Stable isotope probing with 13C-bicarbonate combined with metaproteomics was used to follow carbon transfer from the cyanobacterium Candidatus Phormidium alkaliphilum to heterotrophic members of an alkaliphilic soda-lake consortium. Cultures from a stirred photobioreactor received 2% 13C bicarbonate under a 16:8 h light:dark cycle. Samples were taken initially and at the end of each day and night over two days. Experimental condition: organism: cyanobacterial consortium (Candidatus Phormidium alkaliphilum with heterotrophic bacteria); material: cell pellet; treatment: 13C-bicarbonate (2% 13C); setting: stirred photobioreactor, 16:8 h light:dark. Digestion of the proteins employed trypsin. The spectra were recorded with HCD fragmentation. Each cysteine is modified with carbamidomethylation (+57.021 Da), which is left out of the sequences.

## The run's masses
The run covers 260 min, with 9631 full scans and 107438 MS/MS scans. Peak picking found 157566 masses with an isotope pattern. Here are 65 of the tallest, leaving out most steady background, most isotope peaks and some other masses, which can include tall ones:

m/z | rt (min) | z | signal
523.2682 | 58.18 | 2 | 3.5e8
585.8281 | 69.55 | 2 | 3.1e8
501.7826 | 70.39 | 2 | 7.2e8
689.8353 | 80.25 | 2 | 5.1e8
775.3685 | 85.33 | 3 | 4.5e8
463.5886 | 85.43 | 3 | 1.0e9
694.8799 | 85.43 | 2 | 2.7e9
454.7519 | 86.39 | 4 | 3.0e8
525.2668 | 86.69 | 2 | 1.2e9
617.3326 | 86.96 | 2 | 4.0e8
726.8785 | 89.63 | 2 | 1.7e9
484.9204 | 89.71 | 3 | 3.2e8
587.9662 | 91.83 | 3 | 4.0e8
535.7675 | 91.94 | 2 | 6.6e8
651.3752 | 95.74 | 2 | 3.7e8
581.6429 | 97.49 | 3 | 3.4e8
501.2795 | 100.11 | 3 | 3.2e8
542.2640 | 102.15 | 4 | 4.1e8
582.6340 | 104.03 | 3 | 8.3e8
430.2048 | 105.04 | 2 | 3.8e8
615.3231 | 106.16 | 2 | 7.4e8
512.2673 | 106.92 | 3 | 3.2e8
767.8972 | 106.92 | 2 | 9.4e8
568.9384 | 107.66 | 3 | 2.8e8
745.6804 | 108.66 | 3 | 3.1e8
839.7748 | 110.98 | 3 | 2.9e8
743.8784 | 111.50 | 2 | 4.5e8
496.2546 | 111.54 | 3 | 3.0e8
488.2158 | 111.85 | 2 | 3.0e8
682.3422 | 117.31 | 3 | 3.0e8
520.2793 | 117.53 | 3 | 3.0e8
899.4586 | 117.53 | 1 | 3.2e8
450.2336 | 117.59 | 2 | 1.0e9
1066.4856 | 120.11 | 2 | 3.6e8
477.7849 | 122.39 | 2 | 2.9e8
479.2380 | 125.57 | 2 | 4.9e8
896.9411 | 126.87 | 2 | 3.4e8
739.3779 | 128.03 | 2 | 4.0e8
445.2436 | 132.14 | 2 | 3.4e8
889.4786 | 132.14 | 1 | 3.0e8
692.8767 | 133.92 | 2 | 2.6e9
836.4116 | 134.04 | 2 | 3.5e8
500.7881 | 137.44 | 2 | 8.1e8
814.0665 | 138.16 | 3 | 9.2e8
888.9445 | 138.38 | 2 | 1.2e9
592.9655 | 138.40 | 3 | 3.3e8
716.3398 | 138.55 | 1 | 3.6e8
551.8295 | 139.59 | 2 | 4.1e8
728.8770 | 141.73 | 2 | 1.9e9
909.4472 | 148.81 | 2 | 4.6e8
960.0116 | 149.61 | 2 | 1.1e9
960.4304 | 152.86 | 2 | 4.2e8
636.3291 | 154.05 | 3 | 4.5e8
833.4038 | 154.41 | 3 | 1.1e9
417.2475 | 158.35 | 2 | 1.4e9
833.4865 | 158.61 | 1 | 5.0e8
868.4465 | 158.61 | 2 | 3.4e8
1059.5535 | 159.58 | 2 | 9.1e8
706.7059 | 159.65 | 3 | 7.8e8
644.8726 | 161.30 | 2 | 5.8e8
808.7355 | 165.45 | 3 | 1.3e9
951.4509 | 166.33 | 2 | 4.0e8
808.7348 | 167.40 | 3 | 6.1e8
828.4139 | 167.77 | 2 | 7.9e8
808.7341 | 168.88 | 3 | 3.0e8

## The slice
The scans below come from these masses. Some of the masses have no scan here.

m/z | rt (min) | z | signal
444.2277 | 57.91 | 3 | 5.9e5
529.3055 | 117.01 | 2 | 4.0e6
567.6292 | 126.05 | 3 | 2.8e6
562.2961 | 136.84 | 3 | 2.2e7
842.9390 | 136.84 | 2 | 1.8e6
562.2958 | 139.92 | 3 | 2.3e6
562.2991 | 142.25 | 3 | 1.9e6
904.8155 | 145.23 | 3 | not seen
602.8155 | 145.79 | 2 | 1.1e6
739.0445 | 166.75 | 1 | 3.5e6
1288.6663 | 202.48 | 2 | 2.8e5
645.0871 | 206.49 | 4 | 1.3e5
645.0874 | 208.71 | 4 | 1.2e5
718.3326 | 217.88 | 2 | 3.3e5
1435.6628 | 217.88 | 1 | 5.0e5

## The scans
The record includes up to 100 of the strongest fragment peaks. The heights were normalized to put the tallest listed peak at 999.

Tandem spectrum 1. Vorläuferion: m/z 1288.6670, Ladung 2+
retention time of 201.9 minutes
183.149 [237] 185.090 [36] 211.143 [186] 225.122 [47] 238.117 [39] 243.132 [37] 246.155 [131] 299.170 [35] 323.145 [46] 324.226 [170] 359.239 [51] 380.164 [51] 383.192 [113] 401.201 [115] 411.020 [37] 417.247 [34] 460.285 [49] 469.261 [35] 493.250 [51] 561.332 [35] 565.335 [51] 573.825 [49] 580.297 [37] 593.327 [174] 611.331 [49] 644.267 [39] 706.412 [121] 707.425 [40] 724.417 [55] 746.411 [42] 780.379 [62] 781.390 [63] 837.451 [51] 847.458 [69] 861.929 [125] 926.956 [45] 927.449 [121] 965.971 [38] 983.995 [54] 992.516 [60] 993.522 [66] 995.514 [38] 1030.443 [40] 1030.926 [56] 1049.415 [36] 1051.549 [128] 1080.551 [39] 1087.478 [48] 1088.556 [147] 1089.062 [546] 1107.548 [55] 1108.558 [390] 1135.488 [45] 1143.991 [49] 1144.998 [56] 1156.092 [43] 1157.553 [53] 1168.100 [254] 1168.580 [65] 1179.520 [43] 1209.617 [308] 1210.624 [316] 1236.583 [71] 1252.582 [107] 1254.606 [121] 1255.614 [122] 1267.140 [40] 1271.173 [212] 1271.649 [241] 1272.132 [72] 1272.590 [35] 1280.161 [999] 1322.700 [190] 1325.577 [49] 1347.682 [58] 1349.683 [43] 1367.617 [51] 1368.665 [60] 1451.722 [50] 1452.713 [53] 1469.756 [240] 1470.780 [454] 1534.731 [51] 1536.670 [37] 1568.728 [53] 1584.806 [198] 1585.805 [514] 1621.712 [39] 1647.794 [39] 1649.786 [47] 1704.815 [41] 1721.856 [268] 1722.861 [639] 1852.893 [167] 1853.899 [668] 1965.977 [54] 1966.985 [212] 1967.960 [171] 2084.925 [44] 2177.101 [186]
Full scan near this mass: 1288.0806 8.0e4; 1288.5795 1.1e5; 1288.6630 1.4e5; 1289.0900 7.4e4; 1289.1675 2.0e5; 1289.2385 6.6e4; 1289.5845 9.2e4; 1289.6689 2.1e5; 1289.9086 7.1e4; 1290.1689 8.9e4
Candidates, best first: {"EIGTPIIMHDFLTGGFTANTTLAR": "very strong, 99%"}
Explained peaks:
225.12,b2-H2O
243.13,b2
246.16,y2
324.23,int(PII)
359.24,y3
383.19,b4-H2O
401.20,b4
460.29,y4
561.33,y5
593.33,b6-H2O
611.33,b6
706.41,b7-H2O
724.42,b7
746.41,y7
837.45,b8-H2O
847.46,y8
926.96,y17++
992.52,b9
993.52,b9 iso1
1051.55,y10
1088.56,y20++
1107.55,b10
1108.56,y11
1157.55,b22-NH3++
1209.62,y12
1210.62,y12 iso1
1254.61,b11
1255.61,b11 iso1
1322.70,y13
1349.68,b12-H2O
1469.76,y14
1584.81,y15
1704.82,y16-NH3
1721.86,y16
1852.89,y17
1965.98,y18

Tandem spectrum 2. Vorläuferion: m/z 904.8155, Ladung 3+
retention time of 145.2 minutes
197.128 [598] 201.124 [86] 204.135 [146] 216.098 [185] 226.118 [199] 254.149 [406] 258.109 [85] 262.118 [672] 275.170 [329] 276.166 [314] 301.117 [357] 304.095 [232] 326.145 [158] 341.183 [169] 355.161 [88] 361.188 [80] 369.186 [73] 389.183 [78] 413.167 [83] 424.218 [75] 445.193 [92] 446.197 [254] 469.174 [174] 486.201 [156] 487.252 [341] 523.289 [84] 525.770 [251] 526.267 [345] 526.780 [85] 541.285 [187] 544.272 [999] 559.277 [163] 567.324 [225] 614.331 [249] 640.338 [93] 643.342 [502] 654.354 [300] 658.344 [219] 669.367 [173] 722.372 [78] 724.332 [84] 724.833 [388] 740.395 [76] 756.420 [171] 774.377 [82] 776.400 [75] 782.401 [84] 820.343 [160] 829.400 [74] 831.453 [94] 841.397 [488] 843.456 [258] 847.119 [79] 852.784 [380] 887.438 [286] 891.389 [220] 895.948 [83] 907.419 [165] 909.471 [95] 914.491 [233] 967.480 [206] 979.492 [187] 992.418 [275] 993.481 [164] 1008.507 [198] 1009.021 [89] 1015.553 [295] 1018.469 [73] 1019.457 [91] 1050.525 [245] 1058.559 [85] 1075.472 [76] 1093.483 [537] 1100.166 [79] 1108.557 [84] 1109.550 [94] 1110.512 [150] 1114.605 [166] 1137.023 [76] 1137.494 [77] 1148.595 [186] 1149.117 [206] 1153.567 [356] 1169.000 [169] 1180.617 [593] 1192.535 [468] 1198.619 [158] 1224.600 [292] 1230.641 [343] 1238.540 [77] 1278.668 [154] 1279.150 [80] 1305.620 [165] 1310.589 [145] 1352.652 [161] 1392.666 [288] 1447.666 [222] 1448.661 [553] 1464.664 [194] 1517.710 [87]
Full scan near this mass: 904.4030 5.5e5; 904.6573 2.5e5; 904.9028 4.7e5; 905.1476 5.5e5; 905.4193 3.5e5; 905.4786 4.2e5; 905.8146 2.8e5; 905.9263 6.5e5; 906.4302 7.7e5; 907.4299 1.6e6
Candidates, best first: {"GVPVGSTVQAIQAM[+15.9949]KDVTASLVGPDAGK": "very strong, 99%"}
Explained peaks:
204.14,y2
254.15,b3
275.17,y3
341.18,int(PVGS)
487.25,y5
526.27,y6-H2O
544.27,y6
643.34,y7
756.42,y8
843.46,y9
852.78,y26+++
914.49,y10
1008.51,y20++
1015.55,y11
1114.61,y12
1180.62,y24++
1278.67,y26++

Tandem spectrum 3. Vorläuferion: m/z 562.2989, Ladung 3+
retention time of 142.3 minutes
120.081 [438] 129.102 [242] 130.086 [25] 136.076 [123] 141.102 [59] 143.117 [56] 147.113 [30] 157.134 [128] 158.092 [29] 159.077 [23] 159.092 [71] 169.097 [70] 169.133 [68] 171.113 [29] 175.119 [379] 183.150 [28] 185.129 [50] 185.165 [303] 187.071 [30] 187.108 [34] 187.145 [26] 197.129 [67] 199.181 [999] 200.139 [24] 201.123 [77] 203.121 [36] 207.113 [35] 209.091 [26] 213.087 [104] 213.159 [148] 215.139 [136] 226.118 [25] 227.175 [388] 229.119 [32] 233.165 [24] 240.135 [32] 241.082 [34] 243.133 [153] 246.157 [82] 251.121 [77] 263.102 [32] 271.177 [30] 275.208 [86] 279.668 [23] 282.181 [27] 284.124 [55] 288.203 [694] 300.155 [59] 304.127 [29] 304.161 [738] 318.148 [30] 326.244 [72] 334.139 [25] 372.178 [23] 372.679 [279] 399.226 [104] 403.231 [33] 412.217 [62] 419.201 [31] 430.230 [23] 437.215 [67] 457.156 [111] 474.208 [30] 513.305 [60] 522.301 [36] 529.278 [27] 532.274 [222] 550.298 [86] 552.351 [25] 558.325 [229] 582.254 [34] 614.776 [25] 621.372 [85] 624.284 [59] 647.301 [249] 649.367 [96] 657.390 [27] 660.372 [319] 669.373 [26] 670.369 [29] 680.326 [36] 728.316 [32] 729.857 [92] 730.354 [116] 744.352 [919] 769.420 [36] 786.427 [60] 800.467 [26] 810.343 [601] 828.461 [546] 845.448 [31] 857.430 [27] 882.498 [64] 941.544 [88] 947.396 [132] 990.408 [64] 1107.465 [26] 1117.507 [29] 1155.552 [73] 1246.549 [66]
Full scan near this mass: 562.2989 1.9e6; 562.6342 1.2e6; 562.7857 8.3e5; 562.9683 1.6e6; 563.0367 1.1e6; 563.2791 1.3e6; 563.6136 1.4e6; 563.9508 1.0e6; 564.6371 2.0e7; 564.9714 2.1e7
Candidates, best first: {"IIVIEGLHPMYDER": "strong, 90%"}
Explained peaks:
136.08,imm Y
158.09,y1-NH3
175.12,y1
199.18,a2
227.18,b2
300.16,int(IEG)
304.16,y2
326.24,b3
399.23,int(VIEG)
437.22,int(EGLH)
474.21,y7++
582.25,y4
614.78,y10-H2O++
680.33,y11++
729.86,y12++
730.35,y12++ iso1
810.34,y6
947.40,y7
1117.51,y9
1246.55,y10

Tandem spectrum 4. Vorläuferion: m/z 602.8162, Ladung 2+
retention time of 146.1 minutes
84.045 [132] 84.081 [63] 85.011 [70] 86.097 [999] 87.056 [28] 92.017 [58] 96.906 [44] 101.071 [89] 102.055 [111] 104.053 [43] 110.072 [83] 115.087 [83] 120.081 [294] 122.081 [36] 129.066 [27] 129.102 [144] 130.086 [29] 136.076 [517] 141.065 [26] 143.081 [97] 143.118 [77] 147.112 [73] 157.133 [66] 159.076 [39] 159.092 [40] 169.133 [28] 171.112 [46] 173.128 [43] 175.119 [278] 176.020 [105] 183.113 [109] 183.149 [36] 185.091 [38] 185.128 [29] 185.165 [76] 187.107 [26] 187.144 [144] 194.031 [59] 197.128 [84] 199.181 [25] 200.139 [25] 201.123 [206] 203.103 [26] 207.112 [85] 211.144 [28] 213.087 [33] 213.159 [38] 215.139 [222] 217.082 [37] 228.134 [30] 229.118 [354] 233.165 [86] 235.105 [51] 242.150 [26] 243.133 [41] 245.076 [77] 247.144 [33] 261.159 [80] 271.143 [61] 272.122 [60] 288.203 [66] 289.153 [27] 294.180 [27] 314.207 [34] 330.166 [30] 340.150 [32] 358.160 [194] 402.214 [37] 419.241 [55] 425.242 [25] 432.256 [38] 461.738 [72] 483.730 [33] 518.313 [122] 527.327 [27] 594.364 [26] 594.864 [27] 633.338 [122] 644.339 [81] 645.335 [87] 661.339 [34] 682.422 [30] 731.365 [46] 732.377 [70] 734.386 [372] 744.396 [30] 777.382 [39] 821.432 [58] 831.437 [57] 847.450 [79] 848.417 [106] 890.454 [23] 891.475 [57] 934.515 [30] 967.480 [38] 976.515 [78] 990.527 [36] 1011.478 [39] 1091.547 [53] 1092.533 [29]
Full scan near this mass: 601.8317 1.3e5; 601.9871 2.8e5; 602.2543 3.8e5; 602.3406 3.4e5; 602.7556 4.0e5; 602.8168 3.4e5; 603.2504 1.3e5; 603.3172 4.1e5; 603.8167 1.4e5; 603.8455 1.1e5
Candidates, best first: {"LDEITDVMLR": "very strong, 99%"}
Explained peaks:
84.05,imm E-H2O
86.10,imm L/I
102.06,imm E
104.05,imm M
175.12,y1
201.12,a2
229.12,b2
288.20,y2
330.17,a3
340.15,b3-H2O
358.16,b3
402.21,y3-NH3
419.24,y3
518.31,y4
633.34,y5
734.39,y6
976.52,y8
1091.55,y9

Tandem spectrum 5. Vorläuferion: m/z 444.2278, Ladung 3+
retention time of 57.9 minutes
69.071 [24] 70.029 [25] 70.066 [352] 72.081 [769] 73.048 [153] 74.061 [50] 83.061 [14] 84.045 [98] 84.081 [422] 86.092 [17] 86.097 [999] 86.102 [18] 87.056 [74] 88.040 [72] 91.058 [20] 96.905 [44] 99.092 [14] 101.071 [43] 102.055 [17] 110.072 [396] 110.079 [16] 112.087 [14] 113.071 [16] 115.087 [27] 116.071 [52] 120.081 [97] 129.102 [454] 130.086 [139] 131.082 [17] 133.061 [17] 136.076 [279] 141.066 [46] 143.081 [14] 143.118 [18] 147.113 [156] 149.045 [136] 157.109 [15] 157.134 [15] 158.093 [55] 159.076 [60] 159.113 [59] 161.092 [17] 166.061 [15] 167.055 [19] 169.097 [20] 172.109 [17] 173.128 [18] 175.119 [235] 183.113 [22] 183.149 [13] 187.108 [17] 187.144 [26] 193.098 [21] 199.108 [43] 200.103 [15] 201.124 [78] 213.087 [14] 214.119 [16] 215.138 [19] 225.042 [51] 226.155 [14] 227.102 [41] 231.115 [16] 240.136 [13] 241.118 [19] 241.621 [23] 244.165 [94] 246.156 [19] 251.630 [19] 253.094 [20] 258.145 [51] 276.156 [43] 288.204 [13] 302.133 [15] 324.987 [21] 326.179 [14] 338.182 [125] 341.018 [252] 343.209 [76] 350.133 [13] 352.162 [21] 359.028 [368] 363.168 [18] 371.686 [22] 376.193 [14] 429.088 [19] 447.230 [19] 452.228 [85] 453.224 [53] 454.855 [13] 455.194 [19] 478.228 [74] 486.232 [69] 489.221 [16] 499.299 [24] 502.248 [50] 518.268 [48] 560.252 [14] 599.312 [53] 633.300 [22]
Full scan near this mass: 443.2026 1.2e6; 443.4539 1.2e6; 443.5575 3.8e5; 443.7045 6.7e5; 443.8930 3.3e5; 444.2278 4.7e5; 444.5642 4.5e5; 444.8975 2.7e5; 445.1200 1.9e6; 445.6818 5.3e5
Candidates, best first: {"RAEELVDAASNR": "weak, 50%"}
Explained peaks:
72.08,imm V
84.05,imm E-H2O
86.10,imm L/I
87.06,imm N
88.04,imm D
102.06,imm E
112.09,imm R-NH3
157.11,y1-H2O
158.09,y1-NH3
175.12,y1
376.19,y3
447.23,y4
486.23,b4
518.27,y5
599.31,b5
633.30,y6

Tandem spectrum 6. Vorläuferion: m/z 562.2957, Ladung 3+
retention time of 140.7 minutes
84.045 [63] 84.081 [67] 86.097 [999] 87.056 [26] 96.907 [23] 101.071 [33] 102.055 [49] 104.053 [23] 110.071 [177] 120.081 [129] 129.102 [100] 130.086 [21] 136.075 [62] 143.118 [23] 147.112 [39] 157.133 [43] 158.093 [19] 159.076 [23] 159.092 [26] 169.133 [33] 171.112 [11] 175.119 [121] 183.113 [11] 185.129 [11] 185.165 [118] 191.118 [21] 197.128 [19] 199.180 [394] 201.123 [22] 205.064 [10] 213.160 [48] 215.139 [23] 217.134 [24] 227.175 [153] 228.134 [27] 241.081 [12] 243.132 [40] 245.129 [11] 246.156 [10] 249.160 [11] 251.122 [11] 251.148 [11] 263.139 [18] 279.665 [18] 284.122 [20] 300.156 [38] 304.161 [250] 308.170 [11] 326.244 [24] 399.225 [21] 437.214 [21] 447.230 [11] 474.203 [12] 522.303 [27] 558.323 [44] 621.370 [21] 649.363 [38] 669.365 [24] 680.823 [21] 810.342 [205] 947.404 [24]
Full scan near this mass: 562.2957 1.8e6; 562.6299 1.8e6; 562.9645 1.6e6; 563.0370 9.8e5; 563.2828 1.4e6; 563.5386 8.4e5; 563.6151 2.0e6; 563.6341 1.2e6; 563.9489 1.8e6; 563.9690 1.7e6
The same precursor as scan 3, but 2 min earlier. Shared peaks include scan 3's b2, b3, y1, y2, y6, y7 and y7++.
Candidates, best first: {"IIVIEGLHPMYDER": "strong, 90%"}
Explained peaks:
84.05,imm E-H2O
86.10,imm L/I
102.06,imm E
104.05,imm M
110.07,imm H
136.08,imm Y
143.12,int(GL-CO)
158.09,y1-NH3
171.11,int(GL)
175.12,y1
185.17,int(IV-CO)
199.18,a2
213.16,int(IV)
215.14,int(IE-CO)
227.18,b2
243.13,int(IE)
251.15,int(LH)
300.16,int(IEG)
304.16,y2
308.17,int(GLH)
326.24,b3
399.23,int(VIEG)
437.21,int(EGLH)
474.20,y7++
810.34,y6
947.40,y7

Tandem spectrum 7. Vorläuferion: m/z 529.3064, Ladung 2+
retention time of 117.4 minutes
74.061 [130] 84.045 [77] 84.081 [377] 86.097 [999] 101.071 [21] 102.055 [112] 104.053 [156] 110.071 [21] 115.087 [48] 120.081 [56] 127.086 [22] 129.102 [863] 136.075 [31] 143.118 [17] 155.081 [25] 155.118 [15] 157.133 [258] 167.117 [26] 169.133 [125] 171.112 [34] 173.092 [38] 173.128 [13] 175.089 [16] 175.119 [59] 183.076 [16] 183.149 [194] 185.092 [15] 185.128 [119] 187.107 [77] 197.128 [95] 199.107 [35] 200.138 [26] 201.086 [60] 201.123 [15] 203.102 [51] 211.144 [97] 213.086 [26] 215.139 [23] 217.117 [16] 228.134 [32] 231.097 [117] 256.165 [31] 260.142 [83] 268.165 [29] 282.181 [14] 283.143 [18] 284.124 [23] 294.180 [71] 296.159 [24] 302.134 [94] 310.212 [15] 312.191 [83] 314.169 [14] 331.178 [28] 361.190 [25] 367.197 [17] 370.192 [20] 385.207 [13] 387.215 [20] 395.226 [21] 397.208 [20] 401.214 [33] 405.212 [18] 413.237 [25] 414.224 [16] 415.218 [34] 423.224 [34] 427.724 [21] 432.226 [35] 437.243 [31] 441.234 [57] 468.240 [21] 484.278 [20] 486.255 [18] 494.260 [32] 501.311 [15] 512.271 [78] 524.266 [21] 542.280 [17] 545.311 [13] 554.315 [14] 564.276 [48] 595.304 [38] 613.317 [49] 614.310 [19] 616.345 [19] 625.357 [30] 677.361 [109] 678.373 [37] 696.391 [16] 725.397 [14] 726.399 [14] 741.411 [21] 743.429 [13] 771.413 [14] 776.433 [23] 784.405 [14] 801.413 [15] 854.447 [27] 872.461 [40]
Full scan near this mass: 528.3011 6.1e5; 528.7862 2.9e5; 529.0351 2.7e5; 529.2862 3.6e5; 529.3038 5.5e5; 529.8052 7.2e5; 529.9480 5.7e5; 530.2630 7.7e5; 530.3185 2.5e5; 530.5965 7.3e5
Candidates, best first: {"ALPVIYPER": "strong, 95%"}
Explained peaks:
84.05,imm E-H2O
86.10,imm L/I
102.06,imm E
136.08,imm Y
157.13,a2
167.12,b2-H2O
175.12,y1
185.13,b2
282.18,b3
310.21,int(LPV)
401.21,y3
437.24,y7++
564.28,y4
677.36,y5
776.43,y6

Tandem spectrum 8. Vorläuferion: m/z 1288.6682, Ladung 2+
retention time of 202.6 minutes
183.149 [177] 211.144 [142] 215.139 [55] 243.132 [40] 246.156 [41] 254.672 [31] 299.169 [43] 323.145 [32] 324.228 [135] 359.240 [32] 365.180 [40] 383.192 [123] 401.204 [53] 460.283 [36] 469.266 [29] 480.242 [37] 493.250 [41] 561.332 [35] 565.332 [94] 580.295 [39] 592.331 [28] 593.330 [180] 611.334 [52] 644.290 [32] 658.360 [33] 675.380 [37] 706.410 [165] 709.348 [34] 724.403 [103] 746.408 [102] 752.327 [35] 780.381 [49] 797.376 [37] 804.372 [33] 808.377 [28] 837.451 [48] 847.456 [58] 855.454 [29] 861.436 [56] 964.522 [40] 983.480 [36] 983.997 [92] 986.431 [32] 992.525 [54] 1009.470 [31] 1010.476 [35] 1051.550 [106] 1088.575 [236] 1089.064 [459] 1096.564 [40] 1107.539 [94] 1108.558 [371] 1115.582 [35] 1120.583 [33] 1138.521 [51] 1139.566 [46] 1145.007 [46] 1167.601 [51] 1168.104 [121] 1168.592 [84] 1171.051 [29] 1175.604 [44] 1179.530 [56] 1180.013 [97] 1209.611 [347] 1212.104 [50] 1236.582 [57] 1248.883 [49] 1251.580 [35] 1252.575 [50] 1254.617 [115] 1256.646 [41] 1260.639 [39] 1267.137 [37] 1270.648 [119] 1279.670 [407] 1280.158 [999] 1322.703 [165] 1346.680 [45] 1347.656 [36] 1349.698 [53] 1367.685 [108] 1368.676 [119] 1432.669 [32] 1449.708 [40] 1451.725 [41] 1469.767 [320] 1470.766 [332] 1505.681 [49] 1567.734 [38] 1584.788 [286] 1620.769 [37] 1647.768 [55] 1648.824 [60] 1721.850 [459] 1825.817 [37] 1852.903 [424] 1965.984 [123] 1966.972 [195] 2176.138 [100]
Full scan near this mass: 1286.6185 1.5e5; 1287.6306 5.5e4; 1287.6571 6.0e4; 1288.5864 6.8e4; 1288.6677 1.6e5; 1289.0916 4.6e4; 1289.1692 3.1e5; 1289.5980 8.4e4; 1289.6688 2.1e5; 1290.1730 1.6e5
The same precursor as scan 1. Recurring here: scan 1's y12, y13, y14, y15, y16, y17, y18 and y20++.
Candidates, best first: {"EIGTPIIMHDFLTGGFTANTTLAR": "very strong, 99%"}
Explained peaks:
183.15,int(PI-CO)
211.14,int(PI)
215.14,a2
243.13,b2
246.16,y2
324.23,int(PII)
359.24,y3
383.19,b4-H2O
401.20,b4
460.28,y4
480.24,b5-H2O
561.33,y5
593.33,b6-H2O
611.33,b6
658.36,y6-NH3
675.38,y6
706.41,b7-H2O
746.41,y7
837.45,b8-H2O
847.46,y8
855.45,b8
861.44,y16++
964.52,a9
983.48,y18++
992.53,b9
1051.55,y10
1088.58,y20++
1107.54,b10
1108.56,y11
1167.60,y22++
1168.10,y22++ iso1
1209.61,y12
1236.58,b11-H2O
1254.62,b11
1279.67,precursor-H2O++
1280.16,precursor-NH3++
1322.70,y13
1349.70,b12-H2O
1367.69,b12
1469.77,y14
1470.77,y14 iso1
1584.79,y15
1721.85,y16
1852.90,y17
1965.98,y18
1966.97,y18 iso1
2176.14,y20

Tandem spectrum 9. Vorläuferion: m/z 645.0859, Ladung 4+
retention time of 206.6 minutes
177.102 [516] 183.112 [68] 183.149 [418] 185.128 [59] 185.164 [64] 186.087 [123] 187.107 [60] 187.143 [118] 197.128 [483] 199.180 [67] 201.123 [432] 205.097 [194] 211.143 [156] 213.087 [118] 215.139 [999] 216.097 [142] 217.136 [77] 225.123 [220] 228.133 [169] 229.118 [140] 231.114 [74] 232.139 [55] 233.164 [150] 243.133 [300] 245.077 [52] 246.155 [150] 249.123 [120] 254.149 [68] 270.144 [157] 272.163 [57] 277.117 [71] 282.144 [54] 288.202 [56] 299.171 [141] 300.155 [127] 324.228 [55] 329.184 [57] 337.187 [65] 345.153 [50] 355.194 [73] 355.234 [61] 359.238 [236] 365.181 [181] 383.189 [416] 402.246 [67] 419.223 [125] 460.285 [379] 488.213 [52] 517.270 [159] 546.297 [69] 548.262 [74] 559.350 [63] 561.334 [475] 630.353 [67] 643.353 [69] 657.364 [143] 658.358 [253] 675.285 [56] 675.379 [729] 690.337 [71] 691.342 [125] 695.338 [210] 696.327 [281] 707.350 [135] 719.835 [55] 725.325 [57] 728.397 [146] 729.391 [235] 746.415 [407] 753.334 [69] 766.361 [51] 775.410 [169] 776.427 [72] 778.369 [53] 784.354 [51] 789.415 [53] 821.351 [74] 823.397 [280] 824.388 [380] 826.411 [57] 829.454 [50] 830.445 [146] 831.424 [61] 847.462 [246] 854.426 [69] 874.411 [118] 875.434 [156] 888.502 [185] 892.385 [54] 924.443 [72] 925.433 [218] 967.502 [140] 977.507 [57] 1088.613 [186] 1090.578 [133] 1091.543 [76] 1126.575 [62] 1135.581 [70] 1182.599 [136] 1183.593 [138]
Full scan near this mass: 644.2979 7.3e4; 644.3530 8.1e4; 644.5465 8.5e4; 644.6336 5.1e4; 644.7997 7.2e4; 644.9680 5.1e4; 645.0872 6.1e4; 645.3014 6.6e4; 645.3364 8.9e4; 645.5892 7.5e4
Candidates, best first: {"EIGTPIIMHDFLTGGFTANTTLAR at M+1": "strong, 90%"}
Explained peaks:
215.14,a2
216.10,int(TGG)
225.12,b2-H2O
243.13,b2
246.16,y2
272.16,a3
282.14,b3-H2O
300.16,b3
324.23,int(PII)
329.18,y6-H2O++
359.24,y3
383.19,b4-H2O
460.29,y4
517.27,y10-H2O++
561.33,y5
657.36,y6-H2O
658.36,y6-NH3
675.38,y6
707.35,int(PIIMHD)
728.40,y7-H2O
729.39,y7-NH3
746.42,y7
829.45,y8-H2O
830.45,y8-NH3
847.46,y8
977.51,y9-NH3
1090.58,y11-H2O
1091.54,y11-NH3

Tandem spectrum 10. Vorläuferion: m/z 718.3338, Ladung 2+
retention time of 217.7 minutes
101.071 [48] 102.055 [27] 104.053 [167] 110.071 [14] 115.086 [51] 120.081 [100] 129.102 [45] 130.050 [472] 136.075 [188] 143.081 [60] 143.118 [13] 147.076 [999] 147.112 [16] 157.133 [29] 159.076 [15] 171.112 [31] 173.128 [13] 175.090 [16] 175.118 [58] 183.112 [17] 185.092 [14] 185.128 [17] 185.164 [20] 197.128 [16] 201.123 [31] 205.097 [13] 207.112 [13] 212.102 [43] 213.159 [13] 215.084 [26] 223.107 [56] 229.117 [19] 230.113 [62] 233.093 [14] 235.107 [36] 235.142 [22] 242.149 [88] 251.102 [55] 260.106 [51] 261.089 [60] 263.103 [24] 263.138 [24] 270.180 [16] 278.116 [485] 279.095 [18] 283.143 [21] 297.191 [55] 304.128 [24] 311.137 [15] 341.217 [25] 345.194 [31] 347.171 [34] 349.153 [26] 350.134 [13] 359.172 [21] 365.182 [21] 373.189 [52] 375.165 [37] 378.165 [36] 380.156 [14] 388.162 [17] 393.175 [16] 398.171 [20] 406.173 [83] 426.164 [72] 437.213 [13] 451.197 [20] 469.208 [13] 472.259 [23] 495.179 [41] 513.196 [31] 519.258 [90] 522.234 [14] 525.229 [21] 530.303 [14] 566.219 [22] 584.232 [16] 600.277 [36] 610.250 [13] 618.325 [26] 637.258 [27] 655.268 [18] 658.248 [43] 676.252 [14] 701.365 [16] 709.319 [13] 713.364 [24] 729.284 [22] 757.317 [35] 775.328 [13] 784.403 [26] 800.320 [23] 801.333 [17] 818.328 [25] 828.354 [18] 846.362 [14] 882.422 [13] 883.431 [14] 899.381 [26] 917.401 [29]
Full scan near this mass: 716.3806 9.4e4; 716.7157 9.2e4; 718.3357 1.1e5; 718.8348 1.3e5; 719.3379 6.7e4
Candidates, best first: {"AASYFDYVIGAMQ": "very strong, 99%"}
Explained peaks:
101.07,imm Q
104.05,imm M
115.09,a2
120.08,imm F
130.05,y1-NH3
136.08,imm Y
143.08,b2
143.12,int(IG-CO)
147.08,y1
159.08,int(AS)
171.11,int(IG)
185.16,int(VI-CO)
212.10,b3-H2O
213.16,int(VI)
223.11,int(SY-CO)
230.11,b3
233.09,int(SY-H2O)
235.11,int(FD-CO)
235.14,int(YV-CO)
242.15,int(IGA)
251.10,int(SY)
260.11,y2-H2O
261.09,y2-NH3
263.10,int(FD)
263.14,int(YV)
270.18,int(VIG)
278.12,y2
279.10,int(DY)
283.14,int(YF-CO)
311.14,int(YF)
341.22,int(VIGA)
349.15,y3
365.18,a4
373.19,int(IGAM)
375.17,b4-H2O
378.17,int(DYV)
380.16,int(SYF-H2O)
388.16,y4-H2O
393.18,b4
398.17,int(SYF)
406.17,y4
426.16,int(YFD)
469.21,int(ASYF)
513.20,int(SYFD)
519.26,y5
522.23,b5-H2O
525.23,int(FDYV)
618.33,y6
637.26,b6-H2O
655.27,b6
709.32,precursor-H2O++
800.32,b7-H2O
818.33,b7
917.40,b8

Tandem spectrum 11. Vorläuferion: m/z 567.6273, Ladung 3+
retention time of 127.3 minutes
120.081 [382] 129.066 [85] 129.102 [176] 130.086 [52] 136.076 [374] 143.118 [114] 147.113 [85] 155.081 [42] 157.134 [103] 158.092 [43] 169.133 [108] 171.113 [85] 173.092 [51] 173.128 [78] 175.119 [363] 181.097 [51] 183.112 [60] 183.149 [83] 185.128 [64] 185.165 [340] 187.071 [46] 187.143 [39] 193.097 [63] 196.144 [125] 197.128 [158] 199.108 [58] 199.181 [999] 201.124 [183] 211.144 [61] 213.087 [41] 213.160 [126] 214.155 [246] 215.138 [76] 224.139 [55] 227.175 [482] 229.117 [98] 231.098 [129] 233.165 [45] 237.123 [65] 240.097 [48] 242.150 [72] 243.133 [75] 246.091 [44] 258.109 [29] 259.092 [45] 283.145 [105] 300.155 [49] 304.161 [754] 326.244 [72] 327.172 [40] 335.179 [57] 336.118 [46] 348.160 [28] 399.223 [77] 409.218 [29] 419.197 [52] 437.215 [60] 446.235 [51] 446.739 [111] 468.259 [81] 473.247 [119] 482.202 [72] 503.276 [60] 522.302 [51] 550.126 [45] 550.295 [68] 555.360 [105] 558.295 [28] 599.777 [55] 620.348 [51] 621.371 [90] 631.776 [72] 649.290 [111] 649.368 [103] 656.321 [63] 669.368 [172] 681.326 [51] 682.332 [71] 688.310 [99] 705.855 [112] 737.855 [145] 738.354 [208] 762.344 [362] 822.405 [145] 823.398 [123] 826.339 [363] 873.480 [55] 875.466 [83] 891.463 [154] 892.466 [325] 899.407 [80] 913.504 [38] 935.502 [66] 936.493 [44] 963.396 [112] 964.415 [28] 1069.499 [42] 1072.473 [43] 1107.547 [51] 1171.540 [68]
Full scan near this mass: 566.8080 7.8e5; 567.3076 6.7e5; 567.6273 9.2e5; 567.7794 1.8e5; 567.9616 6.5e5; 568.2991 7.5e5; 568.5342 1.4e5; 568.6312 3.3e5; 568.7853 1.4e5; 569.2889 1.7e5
Relative to scan 3, the neutral mass is about 15.99 Da heavier. Recurring here: that scan's b2, b3, y1 and y2. Shifted by that mass, divided by the ion's charge: scan 3's y6 to 826.34, y7 to 963.40, y7++ to 482.20, y12++ to 737.86.
Candidates, best first: {"IIVIEGLHPM[+15.9949]YDER": "very strong, 99%"}
Explained peaks:
136.08,imm Y
158.09,y1-NH3
175.12,y1
199.18,a2
227.18,b2
300.16,int(IEG)
304.16,y2
326.24,b3
399.22,int(VIEG)
437.22,int(EGLH)
482.20,y7++
599.78,y10-CH4SO++
631.78,y10++
705.86,y12-CH4SO++
737.86,y12++
738.35,y12++ iso1
762.34,y6-CH4SO
826.34,y6
963.40,y7
1069.50,y9-CH4SO

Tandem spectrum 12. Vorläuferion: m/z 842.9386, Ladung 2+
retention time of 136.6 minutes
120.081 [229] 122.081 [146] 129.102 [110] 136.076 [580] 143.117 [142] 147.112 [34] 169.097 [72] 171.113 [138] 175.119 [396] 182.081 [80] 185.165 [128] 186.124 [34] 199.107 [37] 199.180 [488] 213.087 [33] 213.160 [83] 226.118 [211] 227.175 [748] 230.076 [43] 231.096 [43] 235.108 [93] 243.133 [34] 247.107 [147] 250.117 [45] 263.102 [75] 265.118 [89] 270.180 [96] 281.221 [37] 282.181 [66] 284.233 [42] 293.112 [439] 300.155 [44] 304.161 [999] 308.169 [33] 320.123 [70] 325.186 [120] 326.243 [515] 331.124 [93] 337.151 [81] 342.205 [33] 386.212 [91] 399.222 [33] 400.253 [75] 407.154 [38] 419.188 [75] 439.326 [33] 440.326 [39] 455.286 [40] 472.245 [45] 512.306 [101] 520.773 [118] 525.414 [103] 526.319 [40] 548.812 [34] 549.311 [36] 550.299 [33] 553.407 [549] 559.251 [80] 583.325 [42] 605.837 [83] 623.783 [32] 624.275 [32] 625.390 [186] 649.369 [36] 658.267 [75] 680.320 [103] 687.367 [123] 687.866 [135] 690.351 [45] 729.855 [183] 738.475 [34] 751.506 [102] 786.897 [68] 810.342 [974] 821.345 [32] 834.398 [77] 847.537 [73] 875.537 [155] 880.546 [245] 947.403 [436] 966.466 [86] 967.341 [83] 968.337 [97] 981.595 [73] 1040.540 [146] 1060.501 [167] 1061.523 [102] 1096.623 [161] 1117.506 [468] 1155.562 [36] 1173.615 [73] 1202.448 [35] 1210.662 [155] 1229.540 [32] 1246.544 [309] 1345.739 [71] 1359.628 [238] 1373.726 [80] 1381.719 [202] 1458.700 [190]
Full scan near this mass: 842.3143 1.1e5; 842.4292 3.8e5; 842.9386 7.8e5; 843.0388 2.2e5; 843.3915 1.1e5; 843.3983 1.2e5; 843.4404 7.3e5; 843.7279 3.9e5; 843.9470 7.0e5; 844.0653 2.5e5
The same neutral mass as scan 6, in a different charge state, but 4 min earlier. Shared peaks include that scan's b2, b3, y1, y2, y6 and y7.
Candidates, best first: {"IIVIEGLHPMYDER": "very strong, 99%"}
Explained peaks:
136.08,imm Y
143.12,int(GL-CO)
171.11,int(GL)
175.12,y1
185.17,int(IV-CO)
199.18,a2
213.16,int(IV)
227.18,b2
243.13,int(IE)
300.16,int(IEG)
304.16,y2
308.17,int(GLH)
326.24,b3
399.22,int(VIEG)
419.19,y3
439.33,b4
455.29,int(IVIE)
559.25,y9++
623.78,y10++
625.39,b6
680.32,y11++
729.86,y12++
738.48,b7
810.34,y6
847.54,a8
875.54,b8
947.40,y7
1117.51,y9
1246.54,y10
1359.63,y11
1381.72,b12
1458.70,y12

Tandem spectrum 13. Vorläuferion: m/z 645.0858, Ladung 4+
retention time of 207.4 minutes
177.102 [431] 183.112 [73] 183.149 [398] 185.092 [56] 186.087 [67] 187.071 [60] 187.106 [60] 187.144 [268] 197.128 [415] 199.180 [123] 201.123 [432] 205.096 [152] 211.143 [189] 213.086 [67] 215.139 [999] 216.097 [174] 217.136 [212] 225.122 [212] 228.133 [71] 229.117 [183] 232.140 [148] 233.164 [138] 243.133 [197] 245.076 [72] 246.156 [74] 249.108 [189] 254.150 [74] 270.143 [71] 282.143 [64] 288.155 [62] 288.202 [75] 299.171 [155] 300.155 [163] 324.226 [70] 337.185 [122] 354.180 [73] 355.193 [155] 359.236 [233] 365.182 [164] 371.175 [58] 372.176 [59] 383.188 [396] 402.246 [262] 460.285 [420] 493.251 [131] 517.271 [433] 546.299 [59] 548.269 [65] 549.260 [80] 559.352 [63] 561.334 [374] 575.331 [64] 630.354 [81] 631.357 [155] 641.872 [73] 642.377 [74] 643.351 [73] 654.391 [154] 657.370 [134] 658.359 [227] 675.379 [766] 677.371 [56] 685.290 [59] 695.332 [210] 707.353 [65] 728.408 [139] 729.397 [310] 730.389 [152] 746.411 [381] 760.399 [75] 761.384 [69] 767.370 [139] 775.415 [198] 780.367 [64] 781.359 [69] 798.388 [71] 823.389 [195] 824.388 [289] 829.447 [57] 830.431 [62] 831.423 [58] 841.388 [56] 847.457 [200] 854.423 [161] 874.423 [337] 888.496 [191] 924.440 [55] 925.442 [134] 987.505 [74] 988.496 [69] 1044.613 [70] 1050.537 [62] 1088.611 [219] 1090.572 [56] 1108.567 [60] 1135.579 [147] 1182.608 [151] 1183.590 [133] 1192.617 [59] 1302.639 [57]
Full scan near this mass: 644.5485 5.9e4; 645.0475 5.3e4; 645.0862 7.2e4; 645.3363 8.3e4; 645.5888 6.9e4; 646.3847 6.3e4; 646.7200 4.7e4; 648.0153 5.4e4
Candidates, best first: {"EIGTPIIMHDFLTGGFTANTTLAR at M+1": "strong, 90%"}
Explained peaks:
215.14,a2
216.10,int(TGG)
225.12,b2-H2O
243.13,b2
246.16,y2
282.14,b3-H2O
300.16,b3
324.23,int(PII)
359.24,y3
383.19,b4-H2O
460.29,y4
517.27,y10-H2O++
561.33,y5
657.37,y6-H2O
658.36,y6-NH3
675.38,y6
707.35,int(PIIMHD)
728.41,y7-H2O
746.41,y7
829.45,y8-H2O
830.43,y8-NH3
847.46,y8
1090.57,y11-H2O
1108.57,y11

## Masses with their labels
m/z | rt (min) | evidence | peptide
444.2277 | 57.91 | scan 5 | RAEELVDAASNR (uncertain)
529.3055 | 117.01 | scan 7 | ALPVIYPER
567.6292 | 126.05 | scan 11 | IIVIEGLHPM[+15.9949]YDER
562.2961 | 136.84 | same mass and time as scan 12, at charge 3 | IIVIEGLHPMYDER
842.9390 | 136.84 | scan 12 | IIVIEGLHPMYDER
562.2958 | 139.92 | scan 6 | IIVIEGLHPMYDER
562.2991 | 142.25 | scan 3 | IIVIEGLHPMYDER
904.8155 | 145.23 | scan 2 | GVPVGSTVQAIQAM[+15.9949]KDVTASLVGPDAGK
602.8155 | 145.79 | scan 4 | LDEITDVMLR
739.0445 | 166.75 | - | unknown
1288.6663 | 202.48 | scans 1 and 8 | EIGTPIIMHDFLTGGFTANTTLAR
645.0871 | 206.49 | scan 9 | EIGTPIIMHDFLTGGFTANTTLAR at M+1
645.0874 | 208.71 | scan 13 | EIGTPIIMHDFLTGGFTANTTLAR at M+1
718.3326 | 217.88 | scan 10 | AASYFDYVIGAMQ
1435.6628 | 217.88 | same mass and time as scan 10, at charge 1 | AASYFDYVIGAMQ